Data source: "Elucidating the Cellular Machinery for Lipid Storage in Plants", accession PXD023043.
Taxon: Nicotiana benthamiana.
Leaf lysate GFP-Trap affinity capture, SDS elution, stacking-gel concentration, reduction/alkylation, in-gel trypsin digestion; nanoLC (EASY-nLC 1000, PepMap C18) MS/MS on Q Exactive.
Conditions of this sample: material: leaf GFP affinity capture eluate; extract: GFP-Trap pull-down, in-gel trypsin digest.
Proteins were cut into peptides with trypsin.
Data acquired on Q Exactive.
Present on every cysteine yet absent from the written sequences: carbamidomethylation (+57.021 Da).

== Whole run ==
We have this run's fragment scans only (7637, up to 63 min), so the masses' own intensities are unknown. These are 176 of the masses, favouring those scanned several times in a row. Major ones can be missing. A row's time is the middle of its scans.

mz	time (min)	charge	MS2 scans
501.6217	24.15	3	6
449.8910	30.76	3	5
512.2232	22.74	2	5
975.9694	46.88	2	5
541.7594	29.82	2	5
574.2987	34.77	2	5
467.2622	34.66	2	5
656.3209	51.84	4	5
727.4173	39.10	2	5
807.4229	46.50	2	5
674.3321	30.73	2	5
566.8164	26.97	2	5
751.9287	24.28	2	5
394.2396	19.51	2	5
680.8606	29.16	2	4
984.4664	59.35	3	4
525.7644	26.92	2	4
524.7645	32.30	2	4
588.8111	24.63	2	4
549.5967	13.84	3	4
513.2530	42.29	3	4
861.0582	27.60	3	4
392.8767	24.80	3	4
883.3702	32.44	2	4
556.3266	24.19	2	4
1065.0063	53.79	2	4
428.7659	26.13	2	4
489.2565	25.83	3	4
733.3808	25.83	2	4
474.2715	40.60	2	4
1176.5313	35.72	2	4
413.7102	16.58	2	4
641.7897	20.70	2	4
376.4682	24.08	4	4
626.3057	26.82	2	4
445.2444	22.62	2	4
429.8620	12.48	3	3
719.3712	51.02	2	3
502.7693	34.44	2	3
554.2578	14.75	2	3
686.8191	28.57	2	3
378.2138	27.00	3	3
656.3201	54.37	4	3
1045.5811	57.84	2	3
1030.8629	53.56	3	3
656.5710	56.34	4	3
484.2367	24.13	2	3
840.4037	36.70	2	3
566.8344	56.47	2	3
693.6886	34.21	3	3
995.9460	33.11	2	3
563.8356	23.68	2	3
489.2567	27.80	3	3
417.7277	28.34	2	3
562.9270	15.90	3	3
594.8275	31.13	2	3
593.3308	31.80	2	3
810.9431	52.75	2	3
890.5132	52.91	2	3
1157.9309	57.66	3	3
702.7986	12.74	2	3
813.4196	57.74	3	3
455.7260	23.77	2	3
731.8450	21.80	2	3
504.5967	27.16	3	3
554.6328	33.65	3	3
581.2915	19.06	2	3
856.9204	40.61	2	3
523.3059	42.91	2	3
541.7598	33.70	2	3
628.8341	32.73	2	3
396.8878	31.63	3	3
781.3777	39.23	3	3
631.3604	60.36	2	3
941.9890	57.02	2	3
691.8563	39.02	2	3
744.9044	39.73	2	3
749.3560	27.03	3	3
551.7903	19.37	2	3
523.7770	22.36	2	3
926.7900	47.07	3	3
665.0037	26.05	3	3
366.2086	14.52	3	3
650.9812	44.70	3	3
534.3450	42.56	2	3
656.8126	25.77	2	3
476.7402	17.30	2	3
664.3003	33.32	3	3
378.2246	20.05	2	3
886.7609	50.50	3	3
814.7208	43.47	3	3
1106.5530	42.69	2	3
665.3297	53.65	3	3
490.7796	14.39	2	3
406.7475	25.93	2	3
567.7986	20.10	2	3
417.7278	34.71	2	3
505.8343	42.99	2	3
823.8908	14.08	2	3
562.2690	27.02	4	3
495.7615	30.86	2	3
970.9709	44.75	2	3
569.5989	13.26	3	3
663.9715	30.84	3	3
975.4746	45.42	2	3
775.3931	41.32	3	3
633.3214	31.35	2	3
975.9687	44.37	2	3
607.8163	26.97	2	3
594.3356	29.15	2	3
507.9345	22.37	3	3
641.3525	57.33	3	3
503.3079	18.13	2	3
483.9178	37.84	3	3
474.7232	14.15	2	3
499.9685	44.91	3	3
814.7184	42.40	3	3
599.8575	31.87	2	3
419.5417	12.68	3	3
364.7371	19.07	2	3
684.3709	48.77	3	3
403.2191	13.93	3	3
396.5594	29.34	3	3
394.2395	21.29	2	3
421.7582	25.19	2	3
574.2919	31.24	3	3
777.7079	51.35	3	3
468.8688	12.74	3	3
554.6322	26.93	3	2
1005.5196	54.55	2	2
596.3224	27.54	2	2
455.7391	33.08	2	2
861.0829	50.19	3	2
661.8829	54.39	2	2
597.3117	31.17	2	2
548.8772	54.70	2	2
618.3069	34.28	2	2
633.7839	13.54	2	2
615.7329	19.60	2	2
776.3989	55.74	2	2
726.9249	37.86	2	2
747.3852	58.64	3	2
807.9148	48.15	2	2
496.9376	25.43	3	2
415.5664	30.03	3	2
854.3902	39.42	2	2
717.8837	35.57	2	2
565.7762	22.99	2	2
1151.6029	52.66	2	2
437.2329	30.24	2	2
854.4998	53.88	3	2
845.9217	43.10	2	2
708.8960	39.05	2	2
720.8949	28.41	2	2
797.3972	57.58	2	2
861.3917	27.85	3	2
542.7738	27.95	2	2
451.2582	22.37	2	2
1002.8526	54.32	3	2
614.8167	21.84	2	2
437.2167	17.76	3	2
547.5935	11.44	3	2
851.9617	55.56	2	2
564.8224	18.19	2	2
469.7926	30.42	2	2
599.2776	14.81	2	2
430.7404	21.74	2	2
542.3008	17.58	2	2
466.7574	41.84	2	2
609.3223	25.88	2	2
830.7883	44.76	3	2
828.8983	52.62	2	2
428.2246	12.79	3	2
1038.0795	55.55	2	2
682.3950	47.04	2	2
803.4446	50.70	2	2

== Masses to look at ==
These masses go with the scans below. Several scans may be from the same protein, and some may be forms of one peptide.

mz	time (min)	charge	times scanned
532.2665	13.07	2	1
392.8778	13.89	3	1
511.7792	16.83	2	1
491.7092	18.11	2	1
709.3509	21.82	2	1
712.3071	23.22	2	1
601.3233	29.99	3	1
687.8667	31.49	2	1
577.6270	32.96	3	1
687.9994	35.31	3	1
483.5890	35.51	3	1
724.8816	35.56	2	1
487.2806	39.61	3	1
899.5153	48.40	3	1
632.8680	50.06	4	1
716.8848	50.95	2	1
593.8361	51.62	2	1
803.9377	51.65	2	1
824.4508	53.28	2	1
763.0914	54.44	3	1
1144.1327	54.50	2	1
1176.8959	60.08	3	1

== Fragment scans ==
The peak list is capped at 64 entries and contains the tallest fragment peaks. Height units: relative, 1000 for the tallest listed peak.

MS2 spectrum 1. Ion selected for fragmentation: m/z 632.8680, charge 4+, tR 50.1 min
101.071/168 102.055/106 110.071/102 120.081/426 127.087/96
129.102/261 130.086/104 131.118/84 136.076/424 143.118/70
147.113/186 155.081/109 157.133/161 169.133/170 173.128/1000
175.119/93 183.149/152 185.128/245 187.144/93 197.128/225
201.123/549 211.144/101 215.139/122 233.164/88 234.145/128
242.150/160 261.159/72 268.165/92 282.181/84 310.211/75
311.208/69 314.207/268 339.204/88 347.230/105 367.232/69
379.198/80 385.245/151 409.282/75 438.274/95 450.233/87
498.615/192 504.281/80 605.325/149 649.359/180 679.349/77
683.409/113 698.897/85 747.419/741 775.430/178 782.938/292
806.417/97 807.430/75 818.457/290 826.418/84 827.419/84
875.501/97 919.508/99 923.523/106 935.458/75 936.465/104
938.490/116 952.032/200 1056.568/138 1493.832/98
Top hit: SLLALQGPLAAPVLQHLTKDDLSK
Probability correct: 0.99
Alternatives: nothing close
Protein: Aminomethyltransferase (LOC104231511, A0A1U7X8P5, Nicotiana sylvestris)
What each peak is:
mz,ion
173.128,a2
747.419,y13++
201.123,b2
782.938,y14++
818.457,y15++
314.207,b3
129.102,y1-H2O
185.128,internal-LA
197.128,internal-PV
952.032,y18++
498.615,y13+++
147.113,y1
649.359,y11++
169.133,internal-PV-CO
101.071,immonium Q
157.133,internal-LA-CO
242.150,internal-LQ
183.149,internal-PL-CO
385.245,b4
1056.568,y9
234.145,y2
215.139,internal-LT
683.409,b7
155.081,internal-GP
923.523,y17++
347.230,y3
130.086,y1-NH3
110.071,immonium H
211.144,internal-PL
919.508,y8
1493.832,y13
127.087,internal-GP-CO
438.274,internal-PVLQ
187.144,internal-LT-CO
268.165,internal-GPL
339.204,internal-GPLA
698.897,y12++
282.181,internal-PLA
310.211,internal-PVL
367.232,b4-H2O

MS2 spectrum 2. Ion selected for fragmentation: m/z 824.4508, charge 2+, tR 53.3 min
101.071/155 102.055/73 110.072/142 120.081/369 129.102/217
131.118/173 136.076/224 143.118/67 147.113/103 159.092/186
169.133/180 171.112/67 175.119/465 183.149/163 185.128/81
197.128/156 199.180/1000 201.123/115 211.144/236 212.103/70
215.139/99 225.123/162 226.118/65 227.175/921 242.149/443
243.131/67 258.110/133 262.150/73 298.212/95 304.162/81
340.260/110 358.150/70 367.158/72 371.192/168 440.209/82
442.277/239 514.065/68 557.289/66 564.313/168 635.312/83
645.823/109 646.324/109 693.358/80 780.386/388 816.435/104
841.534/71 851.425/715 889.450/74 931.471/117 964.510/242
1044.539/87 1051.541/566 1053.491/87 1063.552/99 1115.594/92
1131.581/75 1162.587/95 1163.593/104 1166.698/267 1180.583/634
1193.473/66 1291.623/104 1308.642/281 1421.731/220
Top hit: LILQESIASEFLER
Probability correct: 0.99
Alternatives: nothing close
Protein: Betaine aldehyde dehydrogenase, chloroplastic-like isoform X1 (LOC104226418, A0A1U7WDI7, Nicotiana sylvestris)
What each peak is:
mz,ion
199.180,a2
227.175,b2
851.425,y7
1180.583,y10
1051.541,y9
175.119,y1
242.149,internal-LQ
780.386,y6
120.081,immonium F
1308.642,y11
964.510,y8
1421.731,y12
371.192,internal-LQE
564.313,y4
101.071,immonium Q
258.110,internal-QE
201.123,internal-SI
340.260,b3
646.324,y11-H2O++ isotope
645.823,y11-H2O++
1291.623,y11-NH3
304.162,y2
185.128,internal-IA
693.358,y5
102.055,immonium E

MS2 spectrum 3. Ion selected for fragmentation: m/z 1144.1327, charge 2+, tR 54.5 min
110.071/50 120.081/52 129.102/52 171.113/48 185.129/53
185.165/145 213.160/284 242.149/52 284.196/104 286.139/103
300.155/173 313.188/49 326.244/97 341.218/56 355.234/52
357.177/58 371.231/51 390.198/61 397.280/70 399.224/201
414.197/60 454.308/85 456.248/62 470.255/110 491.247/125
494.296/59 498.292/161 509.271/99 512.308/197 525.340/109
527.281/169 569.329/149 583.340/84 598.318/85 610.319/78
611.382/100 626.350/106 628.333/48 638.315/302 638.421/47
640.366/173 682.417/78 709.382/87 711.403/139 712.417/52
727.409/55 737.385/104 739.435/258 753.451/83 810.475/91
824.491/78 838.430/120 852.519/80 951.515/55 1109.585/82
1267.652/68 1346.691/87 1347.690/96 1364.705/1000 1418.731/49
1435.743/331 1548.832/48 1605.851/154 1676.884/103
Top hit: LVIADVAGLAPGTGTLTVFTNEK
Probability correct: 0.99
Alternatives: nothing close
Protein: Aminomethyltransferase (LOC104231511, A0A1U7X8P5, Nicotiana sylvestris)
What each peak is:
mz,ion
1364.705,y13
1435.743,y14
638.315,y5
213.160,b2
739.435,b8
399.224,internal-VIAD
512.308,b5
300.155,internal-IAD
527.281,internal-PGTGTL
1605.851,y16
185.165,a2
491.247,y4
838.430,y7
737.385,y6
284.196,internal-VIA
286.139,internal-ADV
1676.884,y17
611.382,b6
326.244,b3
1347.690,y13-NH3
1346.691,y13-H2O
1109.585,y10
852.519,b9
682.417,b7
397.280,b4
1267.652,y12
390.198,y3
414.197,internal-PGTGT
494.296,b5-H2O
357.177,internal-ADVA
341.218,internal-VAGL
951.515,y8
185.129,internal-IA
120.081,immonium F
242.149,internal-AGL
129.102,y1-H2O
313.188,internal-AGLA
171.113,internal-VA
1548.832,y15

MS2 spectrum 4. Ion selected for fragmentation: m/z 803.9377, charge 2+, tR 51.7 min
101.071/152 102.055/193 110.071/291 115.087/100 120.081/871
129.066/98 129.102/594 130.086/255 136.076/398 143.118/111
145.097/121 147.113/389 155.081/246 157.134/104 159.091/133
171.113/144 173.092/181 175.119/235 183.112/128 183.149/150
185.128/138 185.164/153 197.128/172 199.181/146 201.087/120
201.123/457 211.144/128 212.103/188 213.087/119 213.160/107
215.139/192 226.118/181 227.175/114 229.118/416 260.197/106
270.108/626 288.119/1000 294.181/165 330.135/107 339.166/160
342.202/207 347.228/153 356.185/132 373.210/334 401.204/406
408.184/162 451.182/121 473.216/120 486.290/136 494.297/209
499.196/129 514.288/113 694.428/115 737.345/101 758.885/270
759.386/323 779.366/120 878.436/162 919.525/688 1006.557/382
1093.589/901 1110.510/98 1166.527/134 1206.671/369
Top hit: ATDLLSSPQSLFSLK
Probability correct: 0.99
Alternatives: nothing close
Protein: dolichyl-diphosphooligosaccharide--protein glycotransferase (LOC104239233, A0A1U7Y026, Nicotiana sylvestris)
What each peak is:
mz,ion
288.119,b3
1093.589,y10
120.081,immonium F
919.525,y8
270.108,b3-H2O
129.102,y1-H2O
201.123,internal-LS
229.118,internal-DL
401.204,b4
147.113,y1
1006.557,y9
1206.671,y11
373.210,a4
130.086,y1-NH3
155.081,b2-H2O
494.297,y4
342.202,internal-DLL
173.092,b2
226.118,internal-PQ
347.228,y3
101.071,immonium Q
199.181,internal-LL-CO
486.290,a5
183.112,internal-LS-H2O
145.097,a2
227.175,internal-LL
514.288,b5
260.197,y2

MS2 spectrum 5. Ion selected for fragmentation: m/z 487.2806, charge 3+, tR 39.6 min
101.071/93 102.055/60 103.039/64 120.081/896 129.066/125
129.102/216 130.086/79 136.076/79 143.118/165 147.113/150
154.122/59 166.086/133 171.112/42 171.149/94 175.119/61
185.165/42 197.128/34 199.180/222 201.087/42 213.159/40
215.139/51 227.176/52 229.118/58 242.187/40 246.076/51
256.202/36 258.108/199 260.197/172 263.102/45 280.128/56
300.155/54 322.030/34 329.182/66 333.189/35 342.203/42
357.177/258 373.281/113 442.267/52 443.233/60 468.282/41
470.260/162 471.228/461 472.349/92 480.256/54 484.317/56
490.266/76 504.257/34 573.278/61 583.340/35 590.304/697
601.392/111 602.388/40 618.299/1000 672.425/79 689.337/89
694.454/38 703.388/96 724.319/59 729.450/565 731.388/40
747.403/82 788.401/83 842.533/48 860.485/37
Top hit: RAEGGFLGAEVILK
Probability correct: 0.99
Alternatives: nothing close
Protein: Aminomethyltransferase (LOC104231511, A0A1U7X8P5, Nicotiana sylvestris)
What each peak is:
mz,ion
618.299,b6
120.081,immonium F
590.304,a6
729.450,y7
471.228,b5
357.177,internal-GAEV
199.180,internal-IL-CO
129.102,y1-H2O
258.108,internal-AEG
260.197,y2
143.118,internal-LG-CO
147.113,y1
129.066,internal-GA
373.281,y3
601.392,y5
703.388,a7
101.071,internal-GA-CO
472.349,y4
788.401,b8
672.425,y6
130.086,y1-NH3
102.055,immonium E
443.233,a5
229.118,internal-EV
300.155,internal-AEV
227.176,internal-IL
842.533,y8
201.087,internal-AE
342.203,internal-EVI
185.165,internal-VI-CO
171.112,internal-LG
213.159,internal-VI
731.388,b7
242.187,y2-H2O

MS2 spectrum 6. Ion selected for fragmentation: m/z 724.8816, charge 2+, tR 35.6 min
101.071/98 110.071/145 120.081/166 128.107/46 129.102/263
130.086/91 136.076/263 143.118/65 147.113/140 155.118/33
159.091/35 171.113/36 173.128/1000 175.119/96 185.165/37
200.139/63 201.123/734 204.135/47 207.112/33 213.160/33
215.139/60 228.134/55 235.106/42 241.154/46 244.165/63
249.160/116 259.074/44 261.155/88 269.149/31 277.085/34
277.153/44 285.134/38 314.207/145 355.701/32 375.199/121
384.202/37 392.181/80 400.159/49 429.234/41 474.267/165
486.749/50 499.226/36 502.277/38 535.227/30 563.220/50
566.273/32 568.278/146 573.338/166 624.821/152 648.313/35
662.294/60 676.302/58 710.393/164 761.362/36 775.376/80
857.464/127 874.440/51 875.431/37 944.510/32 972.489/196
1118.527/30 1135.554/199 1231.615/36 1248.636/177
Top hit: TVLYDFHVVNGGK
Probability correct: 0.99
Alternatives: nothing close
Protein: Aminomethyltransferase (LOC104231511, A0A1U7X8P5, Nicotiana sylvestris)
What each peak is:
mz,ion
173.128,a2
201.123,b2
136.076,immonium Y
129.102,y1-H2O
1135.554,y10
972.489,y9
1248.636,y11
120.081,immonium F
573.338,y6
474.267,y5
710.393,y7
624.821,y11++
568.278,y10++
110.071,immonium H
314.207,b3
147.113,y1
857.464,y8
375.199,y4
249.160,internal-LY-CO
130.086,y1-NH3
261.155,y3
392.181,internal-LYD
563.220,internal-YDFH
486.749,y9++
400.159,internal-DFH
204.135,y2
277.153,internal-LY
429.234,y8++
285.134,internal-FH
185.165,internal-VL-CO
384.202,internal-FHV
499.226,internal-DFHV
1231.615,y11-NH3
213.160,internal-VL
355.701,y7++
1118.527,y10-NH3

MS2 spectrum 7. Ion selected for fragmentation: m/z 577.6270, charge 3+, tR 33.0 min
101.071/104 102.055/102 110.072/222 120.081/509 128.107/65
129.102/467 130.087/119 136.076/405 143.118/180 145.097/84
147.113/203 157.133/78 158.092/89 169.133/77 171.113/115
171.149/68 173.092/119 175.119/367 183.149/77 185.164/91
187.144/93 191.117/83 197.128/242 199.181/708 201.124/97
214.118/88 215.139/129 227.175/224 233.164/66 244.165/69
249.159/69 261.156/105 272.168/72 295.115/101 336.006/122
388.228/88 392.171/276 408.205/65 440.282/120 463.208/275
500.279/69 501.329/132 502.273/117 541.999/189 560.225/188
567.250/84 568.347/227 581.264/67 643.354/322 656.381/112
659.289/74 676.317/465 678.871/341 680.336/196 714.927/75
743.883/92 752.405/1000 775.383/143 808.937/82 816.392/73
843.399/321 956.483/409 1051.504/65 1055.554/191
Top hit: VTNDHLYLVVNAGCR
Probability correct: 0.99
Alternatives: nothing close
Protein: Aminomethyltransferase (LOC104231511, A0A1U7X8P5, Nicotiana sylvestris)
What each peak is:
mz,ion
676.317,y6
956.483,b8
136.076,immonium Y
175.119,y1
843.399,b7
392.171,y3
463.208,y4
110.072,immonium H
680.336,b6
1055.554,b9
560.225,y5-NH3
775.383,y7
201.124,b2
158.092,y1-NH3
567.250,b5
659.289,y6-NH3
816.392,y14++

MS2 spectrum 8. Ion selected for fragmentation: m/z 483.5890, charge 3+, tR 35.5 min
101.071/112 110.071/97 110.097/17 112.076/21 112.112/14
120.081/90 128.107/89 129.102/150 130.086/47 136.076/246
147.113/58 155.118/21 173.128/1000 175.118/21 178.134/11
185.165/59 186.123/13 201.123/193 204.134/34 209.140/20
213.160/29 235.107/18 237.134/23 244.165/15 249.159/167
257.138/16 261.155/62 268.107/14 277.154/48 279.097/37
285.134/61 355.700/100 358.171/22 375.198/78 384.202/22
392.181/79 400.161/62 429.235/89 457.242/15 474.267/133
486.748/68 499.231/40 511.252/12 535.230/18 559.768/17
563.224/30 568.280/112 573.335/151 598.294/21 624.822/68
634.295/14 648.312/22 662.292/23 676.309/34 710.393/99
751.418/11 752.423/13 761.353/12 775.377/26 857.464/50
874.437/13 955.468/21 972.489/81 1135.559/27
The same neutral mass as scan 6, at another charge and at about the same time. The peaks in common include that scan's y7++, y8, y8++, y9, y9++, y10, y10++ and y11++.
Top hit: TVLYDFHVVNGGK
Probability correct: 0.99
Alternatives: nothing close
Protein: Aminomethyltransferase (LOC104231511, A0A1U7X8P5, Nicotiana sylvestris)
What each peak is:
mz,ion
173.128,a2
136.076,immonium Y
201.123,b2
249.159,internal-LY-CO
573.335,y6
129.102,y1-H2O
474.267,y5
568.280,y10++
355.700,y7++
710.393,y7
110.071,immonium H
120.081,immonium F
429.235,y8++
972.489,y9
392.181,internal-LYD
375.198,y4
624.822,y11++
486.748,y9++
261.155,y3
400.161,internal-DFH
285.134,internal-FH
185.165,internal-VL-CO
147.113,y1
857.464,y8
277.154,internal-LY
130.086,y1-NH3
499.231,internal-DFHV
279.097,internal-YD
204.134,y2
563.224,internal-YDFH
213.160,internal-VL
1135.559,y10
237.134,internal-HV
358.171,y4-NH3
384.202,internal-FHV
955.468,y9-NH3
209.140,internal-HV-CO
559.768,y10-NH3++
257.138,internal-FH-CO
457.242,y5-NH3
186.123,y2-H2O

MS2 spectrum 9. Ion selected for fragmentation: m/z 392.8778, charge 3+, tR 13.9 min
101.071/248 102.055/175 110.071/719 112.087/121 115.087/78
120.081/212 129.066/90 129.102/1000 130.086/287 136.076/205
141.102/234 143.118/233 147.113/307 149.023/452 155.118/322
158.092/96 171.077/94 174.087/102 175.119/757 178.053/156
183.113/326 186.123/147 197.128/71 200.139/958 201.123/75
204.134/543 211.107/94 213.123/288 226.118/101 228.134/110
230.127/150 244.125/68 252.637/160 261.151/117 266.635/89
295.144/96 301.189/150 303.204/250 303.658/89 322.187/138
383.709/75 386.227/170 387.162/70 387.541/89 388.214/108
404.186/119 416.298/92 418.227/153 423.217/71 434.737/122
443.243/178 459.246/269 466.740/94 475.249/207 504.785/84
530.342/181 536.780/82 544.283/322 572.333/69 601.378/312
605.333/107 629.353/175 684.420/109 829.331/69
Top hit: NINSM(ox)ANLKR
Probability correct: 0.99
Alternatives: nothing close
Protein: COBW domain-containing protein 1-like (LOC104239816, A0A1U7XPN0, Nicotiana sylvestris)
What each peak is:
mz,ion
200.139,a2
175.119,y1
601.378,y5
475.249,y8++
530.342,y4
386.227,y7-CH4SO++
418.227,y7++
301.189,y5++
112.087,immonium R-NH3
228.134,b2
684.420,y6-CH4SO
158.092,y1-NH3
211.107,b2-NH3
466.740,y8-NH3++
416.298,y3

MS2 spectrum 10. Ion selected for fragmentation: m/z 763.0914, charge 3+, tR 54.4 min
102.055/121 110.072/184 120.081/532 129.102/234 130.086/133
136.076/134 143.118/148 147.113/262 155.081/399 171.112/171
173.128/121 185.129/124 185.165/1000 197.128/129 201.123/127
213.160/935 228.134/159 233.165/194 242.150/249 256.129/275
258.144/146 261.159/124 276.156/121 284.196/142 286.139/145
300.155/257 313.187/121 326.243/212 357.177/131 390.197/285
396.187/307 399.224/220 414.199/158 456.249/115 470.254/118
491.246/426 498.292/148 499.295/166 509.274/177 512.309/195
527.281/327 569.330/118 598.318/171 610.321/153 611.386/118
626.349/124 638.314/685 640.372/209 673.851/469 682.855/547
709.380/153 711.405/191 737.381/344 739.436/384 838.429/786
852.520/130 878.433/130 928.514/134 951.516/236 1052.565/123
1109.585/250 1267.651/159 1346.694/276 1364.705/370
Same neutral mass as scan 3, at another charge and at about the same time. Shared peaks include that scan's y4, y5, y6, y7, y8, y10, y12 and y13.
Top hit: LVIADVAGLAPGTGTLTVFTNEK
Probability correct: 0.99
Alternatives: nothing close
Protein: Aminomethyltransferase (LOC104231511, A0A1U7X8P5, Nicotiana sylvestris)
What each peak is:
mz,ion
185.165,a2
213.160,b2
838.429,y7
638.314,y5
682.855,y13++
120.081,immonium F
673.851,y13-H2O++
491.246,y4
155.081,internal-PG
739.436,b8
1364.705,y13
737.381,y6
527.281,internal-PGTGTL
390.197,y3
1346.694,y13-H2O
256.129,internal-PGT
147.113,y1
300.155,internal-IAD
1109.585,y10
242.150,internal-AGL
951.516,y8
129.102,y1-H2O
399.224,internal-VIAD
326.243,b3
512.309,b5
171.112,internal-VA
228.134,internal-VAG
1267.651,y12
414.199,internal-PGTGT
143.118,internal-VA-CO
258.144,y2-H2O
286.139,internal-ADV
284.196,internal-VIA
130.086,y1-NH3
357.177,internal-ADVA
852.520,b9
201.123,internal-TV
185.129,internal-IA
1052.565,y9
102.055,immonium E
313.187,internal-AGLA
173.128,internal-TV-CO
276.156,y2

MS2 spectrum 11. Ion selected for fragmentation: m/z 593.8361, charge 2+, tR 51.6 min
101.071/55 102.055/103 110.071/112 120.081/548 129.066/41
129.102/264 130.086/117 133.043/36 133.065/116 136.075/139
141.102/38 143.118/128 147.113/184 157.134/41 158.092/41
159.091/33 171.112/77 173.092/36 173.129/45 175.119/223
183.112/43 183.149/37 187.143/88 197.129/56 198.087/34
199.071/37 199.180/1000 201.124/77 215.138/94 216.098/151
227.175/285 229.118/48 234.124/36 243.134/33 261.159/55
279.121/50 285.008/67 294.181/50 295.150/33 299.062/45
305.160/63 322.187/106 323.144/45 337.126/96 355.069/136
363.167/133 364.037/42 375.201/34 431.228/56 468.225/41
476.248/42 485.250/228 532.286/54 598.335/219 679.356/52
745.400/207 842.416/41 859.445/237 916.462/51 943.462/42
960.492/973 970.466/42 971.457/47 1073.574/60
Top hit: LITNFLYFR
Probability correct: 0.99
Alternatives: nothing close
Protein: Derlin (LOC104214376, A0A1U7VKH0, Nicotiana sylvestris)
What each peak is:
mz,ion
199.180,a2
960.492,y7
120.081,immonium F
227.175,b2
859.445,y6
485.250,y3
175.119,y1
598.335,y4
745.400,y5
216.098,internal-TN
136.075,immonium Y
363.167,internal-TNF
322.187,y2
215.138,internal-IT
187.143,internal-IT-CO
305.160,y2-NH3
1073.574,y8
197.129,internal-IT-H2O
261.159,internal-FL
476.248,internal-ITNF
943.462,y7-NH3
842.416,y6-NH3
468.225,y3-NH3
158.092,y1-NH3
198.087,internal-TN-H2O
375.201,internal-NFL

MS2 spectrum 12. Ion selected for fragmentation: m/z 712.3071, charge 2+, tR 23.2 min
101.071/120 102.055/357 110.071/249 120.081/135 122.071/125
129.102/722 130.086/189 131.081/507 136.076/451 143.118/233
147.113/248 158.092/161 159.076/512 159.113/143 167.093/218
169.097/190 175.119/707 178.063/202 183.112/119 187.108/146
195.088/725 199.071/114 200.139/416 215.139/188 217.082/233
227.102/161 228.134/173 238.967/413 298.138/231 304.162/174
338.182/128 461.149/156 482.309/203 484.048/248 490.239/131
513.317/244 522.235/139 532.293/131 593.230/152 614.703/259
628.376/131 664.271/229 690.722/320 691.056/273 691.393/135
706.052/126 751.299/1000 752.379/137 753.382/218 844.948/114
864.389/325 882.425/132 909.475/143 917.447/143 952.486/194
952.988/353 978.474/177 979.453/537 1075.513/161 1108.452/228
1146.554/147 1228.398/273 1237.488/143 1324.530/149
Top hit: VSEEDISACEER
Probability correct: 0.99
Alternatives: nothing close
Protein: Eukaryotic translation initiation factor 2 subunit alpha-like (LOC104216694, A0A1U7VFH0, Nicotiana sylvestris)
What each peak is:
mz,ion
751.299,y6
175.119,y1
102.055,immonium E
864.389,y7
298.138,b3-H2O
664.271,y5
1108.452,y9
169.097,b2-H2O
304.162,y2
158.092,y1-NH3
461.149,internal-SEED
593.230,y4
1324.530,y11
187.108,b2
1237.488,y10
159.113,a2

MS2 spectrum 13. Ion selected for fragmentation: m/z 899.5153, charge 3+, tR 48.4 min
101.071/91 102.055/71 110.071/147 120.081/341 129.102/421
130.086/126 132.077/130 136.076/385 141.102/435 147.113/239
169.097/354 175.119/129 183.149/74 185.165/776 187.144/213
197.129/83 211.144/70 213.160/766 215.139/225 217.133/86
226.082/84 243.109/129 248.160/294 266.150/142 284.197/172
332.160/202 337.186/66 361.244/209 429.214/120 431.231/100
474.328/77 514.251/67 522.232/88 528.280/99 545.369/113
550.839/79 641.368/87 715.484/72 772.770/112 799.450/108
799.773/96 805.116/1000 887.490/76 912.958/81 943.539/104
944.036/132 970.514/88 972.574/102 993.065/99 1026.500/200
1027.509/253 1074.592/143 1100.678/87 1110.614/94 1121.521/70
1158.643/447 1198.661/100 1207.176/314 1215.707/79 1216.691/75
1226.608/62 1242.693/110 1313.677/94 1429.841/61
Top hit: LVAPPAYVLNTQTLDKEQGIAILTK
Probability correct: 0.99
Alternatives: nothing close
Protein: Eukaryotic translation initiation factor 2 subunit alpha-like (LOC104216694, A0A1U7VFH0, Nicotiana sylvestris)
What each peak is:
mz,ion
805.116,y22+++
185.165,a2
213.160,b2
1158.643,y21++
141.102,internal-AP-CO
129.102,y1-H2O
136.076,immonium Y
169.097,internal-AP
1207.176,y22++
248.160,y2
147.113,y1
215.139,internal-TL
187.144,internal-TL-CO
361.244,y3
332.160,internal-PAY
284.197,b3
1074.592,y19++
266.150,internal-APP
944.036,y17++ isotope
130.086,y1-NH3
429.214,internal-PPAY
545.369,y5
1242.693,y23++
943.539,y17++
972.574,y9
1198.661,y11-NH3
431.231,internal-PAYV
528.280,internal-PPAYV
993.065,y18++
101.071,immonium Q
641.368,internal-PPAYVL
1100.678,y10
197.129,internal-TL-H2O
1215.707,y11
550.839,y10++
474.328,y4
1216.691,b23-NH3++
715.484,y7
102.055,immonium E
337.186,internal-APPA
1429.841,y13

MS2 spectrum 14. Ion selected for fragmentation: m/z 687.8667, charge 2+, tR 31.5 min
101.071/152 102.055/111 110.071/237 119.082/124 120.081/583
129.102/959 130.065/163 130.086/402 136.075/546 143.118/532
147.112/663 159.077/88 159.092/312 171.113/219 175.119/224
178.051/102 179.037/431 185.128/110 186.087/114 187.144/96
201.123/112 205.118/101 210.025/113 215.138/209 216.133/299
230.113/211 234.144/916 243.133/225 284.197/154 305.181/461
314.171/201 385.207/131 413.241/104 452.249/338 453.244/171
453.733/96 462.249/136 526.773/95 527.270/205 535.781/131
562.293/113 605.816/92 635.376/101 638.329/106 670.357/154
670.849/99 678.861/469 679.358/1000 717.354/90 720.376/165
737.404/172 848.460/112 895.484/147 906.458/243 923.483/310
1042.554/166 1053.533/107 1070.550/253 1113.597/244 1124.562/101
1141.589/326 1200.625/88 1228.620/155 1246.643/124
Top hit: QGANRPLWFASK
Probability correct: 0.99
Alternatives: nothing close
Protein: Chlorophyll a-b binding protein, chloroplastic (LOC104227807, A0A1U7WW25, Nicotiana sylvestris)
What each peak is:
mz,ion
679.358,parent-NH3++
129.102,y1-H2O
234.144,y2
147.112,y1
120.081,immonium F
678.861,parent-H2O++
305.181,y3
130.086,y1-NH3
452.249,y4
1141.589,b10
159.092,immonium W
923.483,b8
216.133,y2-H2O
1070.550,b9
1113.597,a10
906.458,b8-NH3
527.270,b5
737.404,b7
453.244,b8-H2O++
1042.554,a9
720.376,b7-NH3
1228.620,b11
101.071,a1
895.484,a8
462.249,b8++
535.781,b9++
186.087,b2
562.293,b10-H2O++
848.460,y7
1053.533,b9-NH3
638.329,y5
1124.562,b10-NH3
453.733,b8-NH3++
526.773,b9-H2O++
1200.625,a11
159.077,internal-AS

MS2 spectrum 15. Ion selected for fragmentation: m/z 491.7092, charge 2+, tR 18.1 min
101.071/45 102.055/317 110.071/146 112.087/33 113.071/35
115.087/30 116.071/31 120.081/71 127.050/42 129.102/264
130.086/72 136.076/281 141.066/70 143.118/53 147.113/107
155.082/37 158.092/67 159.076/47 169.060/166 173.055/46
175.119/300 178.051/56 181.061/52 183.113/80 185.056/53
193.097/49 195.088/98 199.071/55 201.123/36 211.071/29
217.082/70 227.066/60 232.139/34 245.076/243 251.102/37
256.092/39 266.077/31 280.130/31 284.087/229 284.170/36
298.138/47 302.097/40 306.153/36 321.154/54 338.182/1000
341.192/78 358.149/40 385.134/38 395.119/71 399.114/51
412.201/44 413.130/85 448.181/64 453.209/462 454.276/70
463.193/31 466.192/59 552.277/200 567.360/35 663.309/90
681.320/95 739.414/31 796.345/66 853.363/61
Top hit: EGDEVDYR
Probability correct: 0.99
Alternatives: nothing close
Protein: 4-hydroxy-3-methylbut-2-en-1-yl diphosphate synthase (ferredoxin), chloroplastic (LOC107796388, A0A1S4ADE2, Nicotiana tabacum)
What each peak is:
mz,ion
338.182,y2
453.209,y3
102.055,a1
175.119,y1
136.076,immonium Y
245.076,internal-DE
284.087,b3-H2O
552.277,y4
169.060,b2-H2O
681.320,y5
663.309,y5-H2O
413.130,b4-H2O
217.082,internal-DE-CO
158.092,y1-NH3
796.345,y6
853.363,y7
227.066,internal-DE-H2O
321.154,y2-NH3
159.076,a2
173.055,internal-GD
302.097,b3
112.087,immonium R-NH3

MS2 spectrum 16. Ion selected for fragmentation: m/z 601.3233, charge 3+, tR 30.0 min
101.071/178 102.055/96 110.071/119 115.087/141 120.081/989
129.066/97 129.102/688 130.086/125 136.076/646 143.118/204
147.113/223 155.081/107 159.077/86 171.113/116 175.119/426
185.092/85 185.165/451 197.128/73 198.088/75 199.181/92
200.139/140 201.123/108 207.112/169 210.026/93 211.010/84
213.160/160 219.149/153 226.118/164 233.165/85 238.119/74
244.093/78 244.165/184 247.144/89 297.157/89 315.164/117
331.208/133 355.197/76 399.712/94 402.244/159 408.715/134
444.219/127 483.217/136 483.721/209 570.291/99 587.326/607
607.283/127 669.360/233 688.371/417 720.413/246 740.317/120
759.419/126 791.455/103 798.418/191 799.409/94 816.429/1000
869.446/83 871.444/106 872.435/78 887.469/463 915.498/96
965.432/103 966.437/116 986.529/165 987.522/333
Top hit: AKDPGTVFVAGATGQAGVR
Probability correct: 0.99
Alternatives: nothing close
Protein: Protein TIC 62, chloroplastic (LOC104224400, A0A1U7WAS8, Nicotiana sylvestris)
What each peak is:
mz,ion
816.429,b8
120.081,immonium F
587.326,y6
887.469,y10
175.119,y1
688.371,y7
669.360,b7
143.118,internal-VA-CO
798.418,b8-H2O
101.071,immonium Q
986.529,b10
226.118,b5-H2O++
402.244,y4
219.149,internal-VF-CO
200.139,b2
408.715,b8++
331.208,y3
759.419,y8
315.164,b3
171.113,internal-VA
201.123,internal-TV
155.081,internal-PG
570.291,b6
129.066,internal-AG
915.498,b9
399.712,b8-H2O++
799.409,b8-NH3
247.144,internal-VF
297.157,b3-H2O
159.077,internal-GT
869.446,y10-H2O
355.197,internal-PGTV

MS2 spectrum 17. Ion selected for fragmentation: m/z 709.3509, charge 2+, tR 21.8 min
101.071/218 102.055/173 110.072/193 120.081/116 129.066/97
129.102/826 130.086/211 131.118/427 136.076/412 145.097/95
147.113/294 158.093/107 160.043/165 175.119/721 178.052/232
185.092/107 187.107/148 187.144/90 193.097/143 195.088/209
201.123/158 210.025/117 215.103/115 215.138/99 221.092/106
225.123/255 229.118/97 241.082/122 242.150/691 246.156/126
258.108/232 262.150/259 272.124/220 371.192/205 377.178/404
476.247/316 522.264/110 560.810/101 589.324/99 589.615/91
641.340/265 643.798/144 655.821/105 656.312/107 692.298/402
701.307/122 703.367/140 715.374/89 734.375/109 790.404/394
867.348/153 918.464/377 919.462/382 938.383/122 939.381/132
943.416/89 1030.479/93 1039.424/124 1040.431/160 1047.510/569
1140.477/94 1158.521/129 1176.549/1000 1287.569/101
Top hit: IQEEQSNIVSDR
Probability correct: 0.99
Alternatives: nothing close
Protein: OTU domain-containing protein 6B-like (LOC104233476, A0A1U7X2W0, Nicotiana sylvestris)
What each peak is:
mz,ion
1176.549,y10
175.119,y1
242.150,b2
1047.510,y9
377.178,y3
790.404,y7
919.462,y8 isotope
918.464,y8
476.247,y4
225.123,b2-NH3
258.108,internal-QE
101.071,immonium Q
371.192,b3
102.055,immonium E
187.107,internal-VS
643.798,y11-H2O++
703.367,y6
158.093,y1-NH3
1287.569,y11-NH3
589.324,y5
1030.479,y9-NH3

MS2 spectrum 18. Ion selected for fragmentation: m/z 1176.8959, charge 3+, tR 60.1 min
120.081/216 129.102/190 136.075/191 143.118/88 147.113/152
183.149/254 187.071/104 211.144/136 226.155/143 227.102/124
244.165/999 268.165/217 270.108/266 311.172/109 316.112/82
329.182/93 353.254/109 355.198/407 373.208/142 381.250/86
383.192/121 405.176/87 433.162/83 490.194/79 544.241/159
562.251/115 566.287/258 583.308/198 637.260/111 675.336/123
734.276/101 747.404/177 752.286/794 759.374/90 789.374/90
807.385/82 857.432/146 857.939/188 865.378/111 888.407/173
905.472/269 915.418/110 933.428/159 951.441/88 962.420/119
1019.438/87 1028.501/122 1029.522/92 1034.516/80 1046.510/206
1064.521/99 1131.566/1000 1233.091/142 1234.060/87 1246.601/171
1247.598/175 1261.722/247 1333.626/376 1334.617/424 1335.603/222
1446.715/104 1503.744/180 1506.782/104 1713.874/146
Top hit: QSLSYLDGSLPGDYGFDPLGLSDPEGTGGFIEPK
Probability correct: 0.90
Alternatives: nothing close
Protein: Chlorophyll a-b binding protein, chloroplastic (LOC104227807, A0A1U7WW25, Nicotiana sylvestris)
What each peak is:
mz,ion
1131.566,y11
244.165,y2
355.198,y3-H2O
1333.626,b13
905.472,y9
270.108,internal-PGD
566.287,y11++
183.149,internal-LP-CO
268.165,internal-LPG
120.081,immonium F
1046.510,b10-H2O
583.308,internal-PLGLSD
136.075,immonium Y
129.102,y1-H2O
857.939,y17++ isotope
1503.744,y15
747.404,y7
1247.598,y12 isotope
1246.601,y12
933.428,b9-H2O
147.113,y1
1713.874,y17
857.432,y17++
226.155,y2-H2O
373.208,y3
211.144,internal-LP
227.102,internal-PE
675.336,b6-NH3
383.192,internal-LPGD
562.251,b5-NH3
637.260,internal-PGDYGF
311.172,b3-H2O
187.071,internal-EG
1446.715,y14
1064.521,b10
329.182,b3
789.374,b7-H2O
951.441,b9
381.250,internal-PLGL
807.385,b7
1034.516,y10
490.194,internal-PGDYG

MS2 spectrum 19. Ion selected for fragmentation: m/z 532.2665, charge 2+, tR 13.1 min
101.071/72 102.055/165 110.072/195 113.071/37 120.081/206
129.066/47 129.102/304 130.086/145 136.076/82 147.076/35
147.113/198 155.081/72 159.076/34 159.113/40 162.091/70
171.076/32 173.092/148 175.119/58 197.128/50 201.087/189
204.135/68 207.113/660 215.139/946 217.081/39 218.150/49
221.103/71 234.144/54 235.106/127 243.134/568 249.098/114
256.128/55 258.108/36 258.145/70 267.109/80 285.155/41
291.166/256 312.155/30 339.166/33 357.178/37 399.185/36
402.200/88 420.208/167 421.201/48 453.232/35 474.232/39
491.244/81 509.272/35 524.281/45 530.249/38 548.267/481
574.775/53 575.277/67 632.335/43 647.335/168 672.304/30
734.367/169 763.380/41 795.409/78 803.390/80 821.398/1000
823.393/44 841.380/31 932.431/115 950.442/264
Top hit: IESSVGAEGSK
Probability correct: 0.99
Alternatives: nothing close
Protein: COBW domain-containing protein 1-like (LOC104239816, A0A1U7XPN0, Nicotiana sylvestris)
What each peak is:
mz,ion
821.398,y9
215.139,a2
243.134,b2
548.267,y6
129.102,y1-H2O
950.442,y10
291.166,y3
147.113,y1
201.087,internal-AE
734.367,y8
647.335,y7
420.208,y4
102.055,immonium E
173.092,internal-AE-CO
130.086,y1-NH3
932.431,y10-H2O
402.200,y4-H2O
491.244,y5
803.390,y9-H2O
101.071,internal-GA-CO
234.144,y2
129.066,internal-GA
217.081,internal-ES
357.178,internal-VGAE
399.185,b4-H2O
258.108,internal-GAE
312.155,b3-H2O

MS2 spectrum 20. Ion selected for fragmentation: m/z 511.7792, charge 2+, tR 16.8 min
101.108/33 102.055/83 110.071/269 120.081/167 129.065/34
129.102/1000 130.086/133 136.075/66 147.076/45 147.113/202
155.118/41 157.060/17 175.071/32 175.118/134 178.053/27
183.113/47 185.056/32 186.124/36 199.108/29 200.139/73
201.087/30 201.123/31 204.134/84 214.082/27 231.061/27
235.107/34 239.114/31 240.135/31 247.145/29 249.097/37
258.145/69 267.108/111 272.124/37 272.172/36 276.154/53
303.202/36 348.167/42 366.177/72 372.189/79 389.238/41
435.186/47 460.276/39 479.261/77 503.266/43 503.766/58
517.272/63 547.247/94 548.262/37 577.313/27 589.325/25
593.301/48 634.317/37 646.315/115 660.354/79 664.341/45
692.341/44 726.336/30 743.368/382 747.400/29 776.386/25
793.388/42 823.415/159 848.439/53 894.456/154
Top hit: KAYAEALEK
Probability correct: 0.99
Alternatives: nothing close
Protein: Protein TIC 62, chloroplastic (LOC104224400, A0A1U7WAS8, Nicotiana sylvestris)
What each peak is:
mz,ion
129.102,y1-H2O
147.113,y1
823.415,y7
894.456,y8
130.086,y1-NH3
102.055,immonium E
660.354,y6
200.139,b2
258.145,y2-H2O
136.075,immonium Y
276.154,y2
183.113,b2-NH3
435.186,internal-AYAE
503.266,parent-NH3++
389.238,y3
460.276,y4
272.124,internal-AEA
634.317,b6
101.108,a1
747.400,b7

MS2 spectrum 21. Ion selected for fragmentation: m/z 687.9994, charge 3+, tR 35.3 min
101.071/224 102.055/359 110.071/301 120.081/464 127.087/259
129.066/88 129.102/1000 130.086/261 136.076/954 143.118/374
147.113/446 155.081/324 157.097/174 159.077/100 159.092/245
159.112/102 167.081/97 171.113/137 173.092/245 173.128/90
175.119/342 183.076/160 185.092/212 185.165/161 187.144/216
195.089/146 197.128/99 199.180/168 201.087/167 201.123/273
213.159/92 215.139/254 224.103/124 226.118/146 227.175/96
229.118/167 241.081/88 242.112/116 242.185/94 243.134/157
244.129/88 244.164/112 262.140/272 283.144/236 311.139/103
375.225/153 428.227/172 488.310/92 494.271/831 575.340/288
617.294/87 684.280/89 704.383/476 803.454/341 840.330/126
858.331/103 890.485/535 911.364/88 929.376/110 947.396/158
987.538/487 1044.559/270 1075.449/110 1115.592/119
Top hit: EAEEKDSSAAGPSVESLLDK
Probability correct: 0.99
Alternatives: nothing close
Protein: Protein TIC 62, chloroplastic (LOC104224400, A0A1U7WAS8, Nicotiana sylvestris)
What each peak is:
mz,ion
129.102,y1-H2O
494.271,y9++
890.485,y8
987.538,y9
704.383,y6
147.113,y1
102.055,a1
803.454,y7
155.081,internal-GP
575.340,y5
201.123,internal-SL
262.140,y2
1044.559,y10
130.086,y1-NH3
127.087,internal-GP-CO
173.092,a2
101.071,internal-AG-CO
185.092,internal-PS
157.097,internal-PS-CO
199.180,internal-LL-CO
201.087,b2
229.118,internal-VE
183.076,b2-H2O
947.396,b9
375.225,y3
226.118,internal-AGP
224.103,internal-GPS-H2O
1115.592,y11
242.112,internal-GPS
929.376,b9-H2O
1075.449,b11
159.077,internal-SA
167.081,internal-PS-H2O
227.175,internal-LL
488.310,y4
173.128,internal-SL-CO
684.280,b6-H2O
129.066,internal-AG
244.129,y2-H2O

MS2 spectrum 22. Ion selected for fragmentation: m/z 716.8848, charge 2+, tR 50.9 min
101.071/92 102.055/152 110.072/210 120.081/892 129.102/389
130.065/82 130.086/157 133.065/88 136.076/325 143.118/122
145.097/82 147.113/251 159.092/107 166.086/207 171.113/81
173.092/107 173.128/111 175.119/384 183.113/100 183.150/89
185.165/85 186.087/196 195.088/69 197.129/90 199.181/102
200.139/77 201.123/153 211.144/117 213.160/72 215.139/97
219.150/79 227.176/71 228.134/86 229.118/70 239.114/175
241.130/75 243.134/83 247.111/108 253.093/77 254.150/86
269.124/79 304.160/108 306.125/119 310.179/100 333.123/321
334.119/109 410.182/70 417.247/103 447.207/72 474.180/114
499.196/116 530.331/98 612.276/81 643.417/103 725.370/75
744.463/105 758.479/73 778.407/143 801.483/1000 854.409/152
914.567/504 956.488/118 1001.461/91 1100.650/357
Top hit: ANM(ox)WLGTLLIER
Probability correct: 0.99
Alternatives: nothing close
Protein: COBW domain-containing protein 1-like (LOC104239816, A0A1U7XPN0, Nicotiana sylvestris)
What each peak is:
mz,ion
801.483,y7
914.567,y8
175.119,y1
1100.650,y9
333.123,b3
186.087,b2
102.055,immonium E
304.160,y2
159.092,immonium W
744.463,y6
417.247,y3
643.417,y5
530.331,y4
269.124,b3-CH4SO
447.207,internal-M(ox)WL

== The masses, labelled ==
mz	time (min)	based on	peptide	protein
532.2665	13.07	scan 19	IESSVGAEGSK	COBW domain-containing protein 1-like (A0A1U7XPN0)
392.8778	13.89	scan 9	NINSM(ox)ANLKR	COBW domain-containing protein 1-like (A0A1U7XPN0)
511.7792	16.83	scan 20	KAYAEALEK	Protein TIC 62, chloroplastic (A0A1U7WAS8)
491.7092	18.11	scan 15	EGDEVDYR	4-hydroxy-3-methylbut-2-en-1-yl diphosphate synthase (ferredoxin), chloroplastic (A0A1S4ADE2)
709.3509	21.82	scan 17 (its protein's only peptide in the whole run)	IQEEQSNIVSDR	OTU domain-containing protein 6B-like (A0A1U7X2W0) (rests on one peptide)
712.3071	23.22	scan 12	VSEEDISACEER	Eukaryotic translation initiation factor 2 subunit alpha-like (A0A1U7VFH0)
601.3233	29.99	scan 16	AKDPGTVFVAGATGQAGVR	Protein TIC 62, chloroplastic (A0A1U7WAS8)
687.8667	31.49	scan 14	QGANRPLWFASK	Chlorophyll a-b binding protein, chloroplastic (A0A1U7WW25)
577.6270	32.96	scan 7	VTNDHLYLVVNAGCR	Aminomethyltransferase (A0A1U7X8P5)
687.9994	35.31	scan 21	EAEEKDSSAAGPSVESLLDK	Protein TIC 62, chloroplastic (A0A1U7WAS8)
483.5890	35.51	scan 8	TVLYDFHVVNGGK	Aminomethyltransferase (A0A1U7X8P5)
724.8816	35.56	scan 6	TVLYDFHVVNGGK	Aminomethyltransferase (A0A1U7X8P5)
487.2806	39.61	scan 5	RAEGGFLGAEVILK	Aminomethyltransferase (A0A1U7X8P5)
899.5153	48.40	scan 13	LVAPPAYVLNTQTLDKEQGIAILTK	Eukaryotic translation initiation factor 2 subunit alpha-like (A0A1U7VFH0)
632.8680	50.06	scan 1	SLLALQGPLAAPVLQHLTKDDLSK	Aminomethyltransferase (A0A1U7X8P5)
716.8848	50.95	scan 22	ANM(ox)WLGTLLIER	COBW domain-containing protein 1-like (A0A1U7XPN0)
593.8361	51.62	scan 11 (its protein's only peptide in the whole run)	LITNFLYFR	Derlin (A0A1U7VKH0) (rests on one peptide)
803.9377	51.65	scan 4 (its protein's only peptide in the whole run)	ATDLLSSPQSLFSLK	dolichyl-diphosphooligosaccharide--protein glycotransferase (A0A1U7Y026) (rests on one peptide)
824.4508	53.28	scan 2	LILQESIASEFLER	Betaine aldehyde dehydrogenase, chloroplastic-like isoform X1 (A0A1U7WDI7)
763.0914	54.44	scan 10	LVIADVAGLAPGTGTLTVFTNEK	Aminomethyltransferase (A0A1U7X8P5)
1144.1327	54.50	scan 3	LVIADVAGLAPGTGTLTVFTNEK	Aminomethyltransferase (A0A1U7X8P5)
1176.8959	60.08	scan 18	QSLSYLDGSLPGDYGFDPLGLSDPEGTGGFIEPK	Chlorophyll a-b binding protein, chloroplastic (A0A1U7WW25)

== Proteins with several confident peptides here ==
- Scans 1, 3, 5, 6, 7, 8 and 10: 5 peptides of Aminomethyltransferase (LOC104231511, A0A1U7X8P5, Nicotiana sylvestris). These scans cover residues 38-50, 103-125, 137-151, 181-204 and 301-314 of its 406 residues.
- Scans 9, 19 and 22: 3 peptides of COBW domain-containing protein 1-like (LOC104239816, A0A1U7XPN0, Nicotiana sylvestris). These scans cover residues 276-285, 307-317 and 378-389 of its 457 residues.
- Scans 12 and 13: 2 peptides of Eukaryotic translation initiation factor 2 subunit alpha-like (LOC104216694, A0A1U7VFH0, Nicotiana sylvestris). These scans cover residues 94-105 and 245-269 of its 343 residues.
- Scans 14 and 18: 2 peptides of Chlorophyll a-b binding protein, chloroplastic (LOC104227807, A0A1U7WW25, Nicotiana sylvestris). These scans cover residues 49-94 of its 273 residues.
- Scans 16, 20 and 21: 3 peptides of Protein TIC 62, chloroplastic (LOC104224400, A0A1U7WAS8, Nicotiana sylvestris). These scans cover residues 95-113, 349-357 and 394-413 of its 508 residues.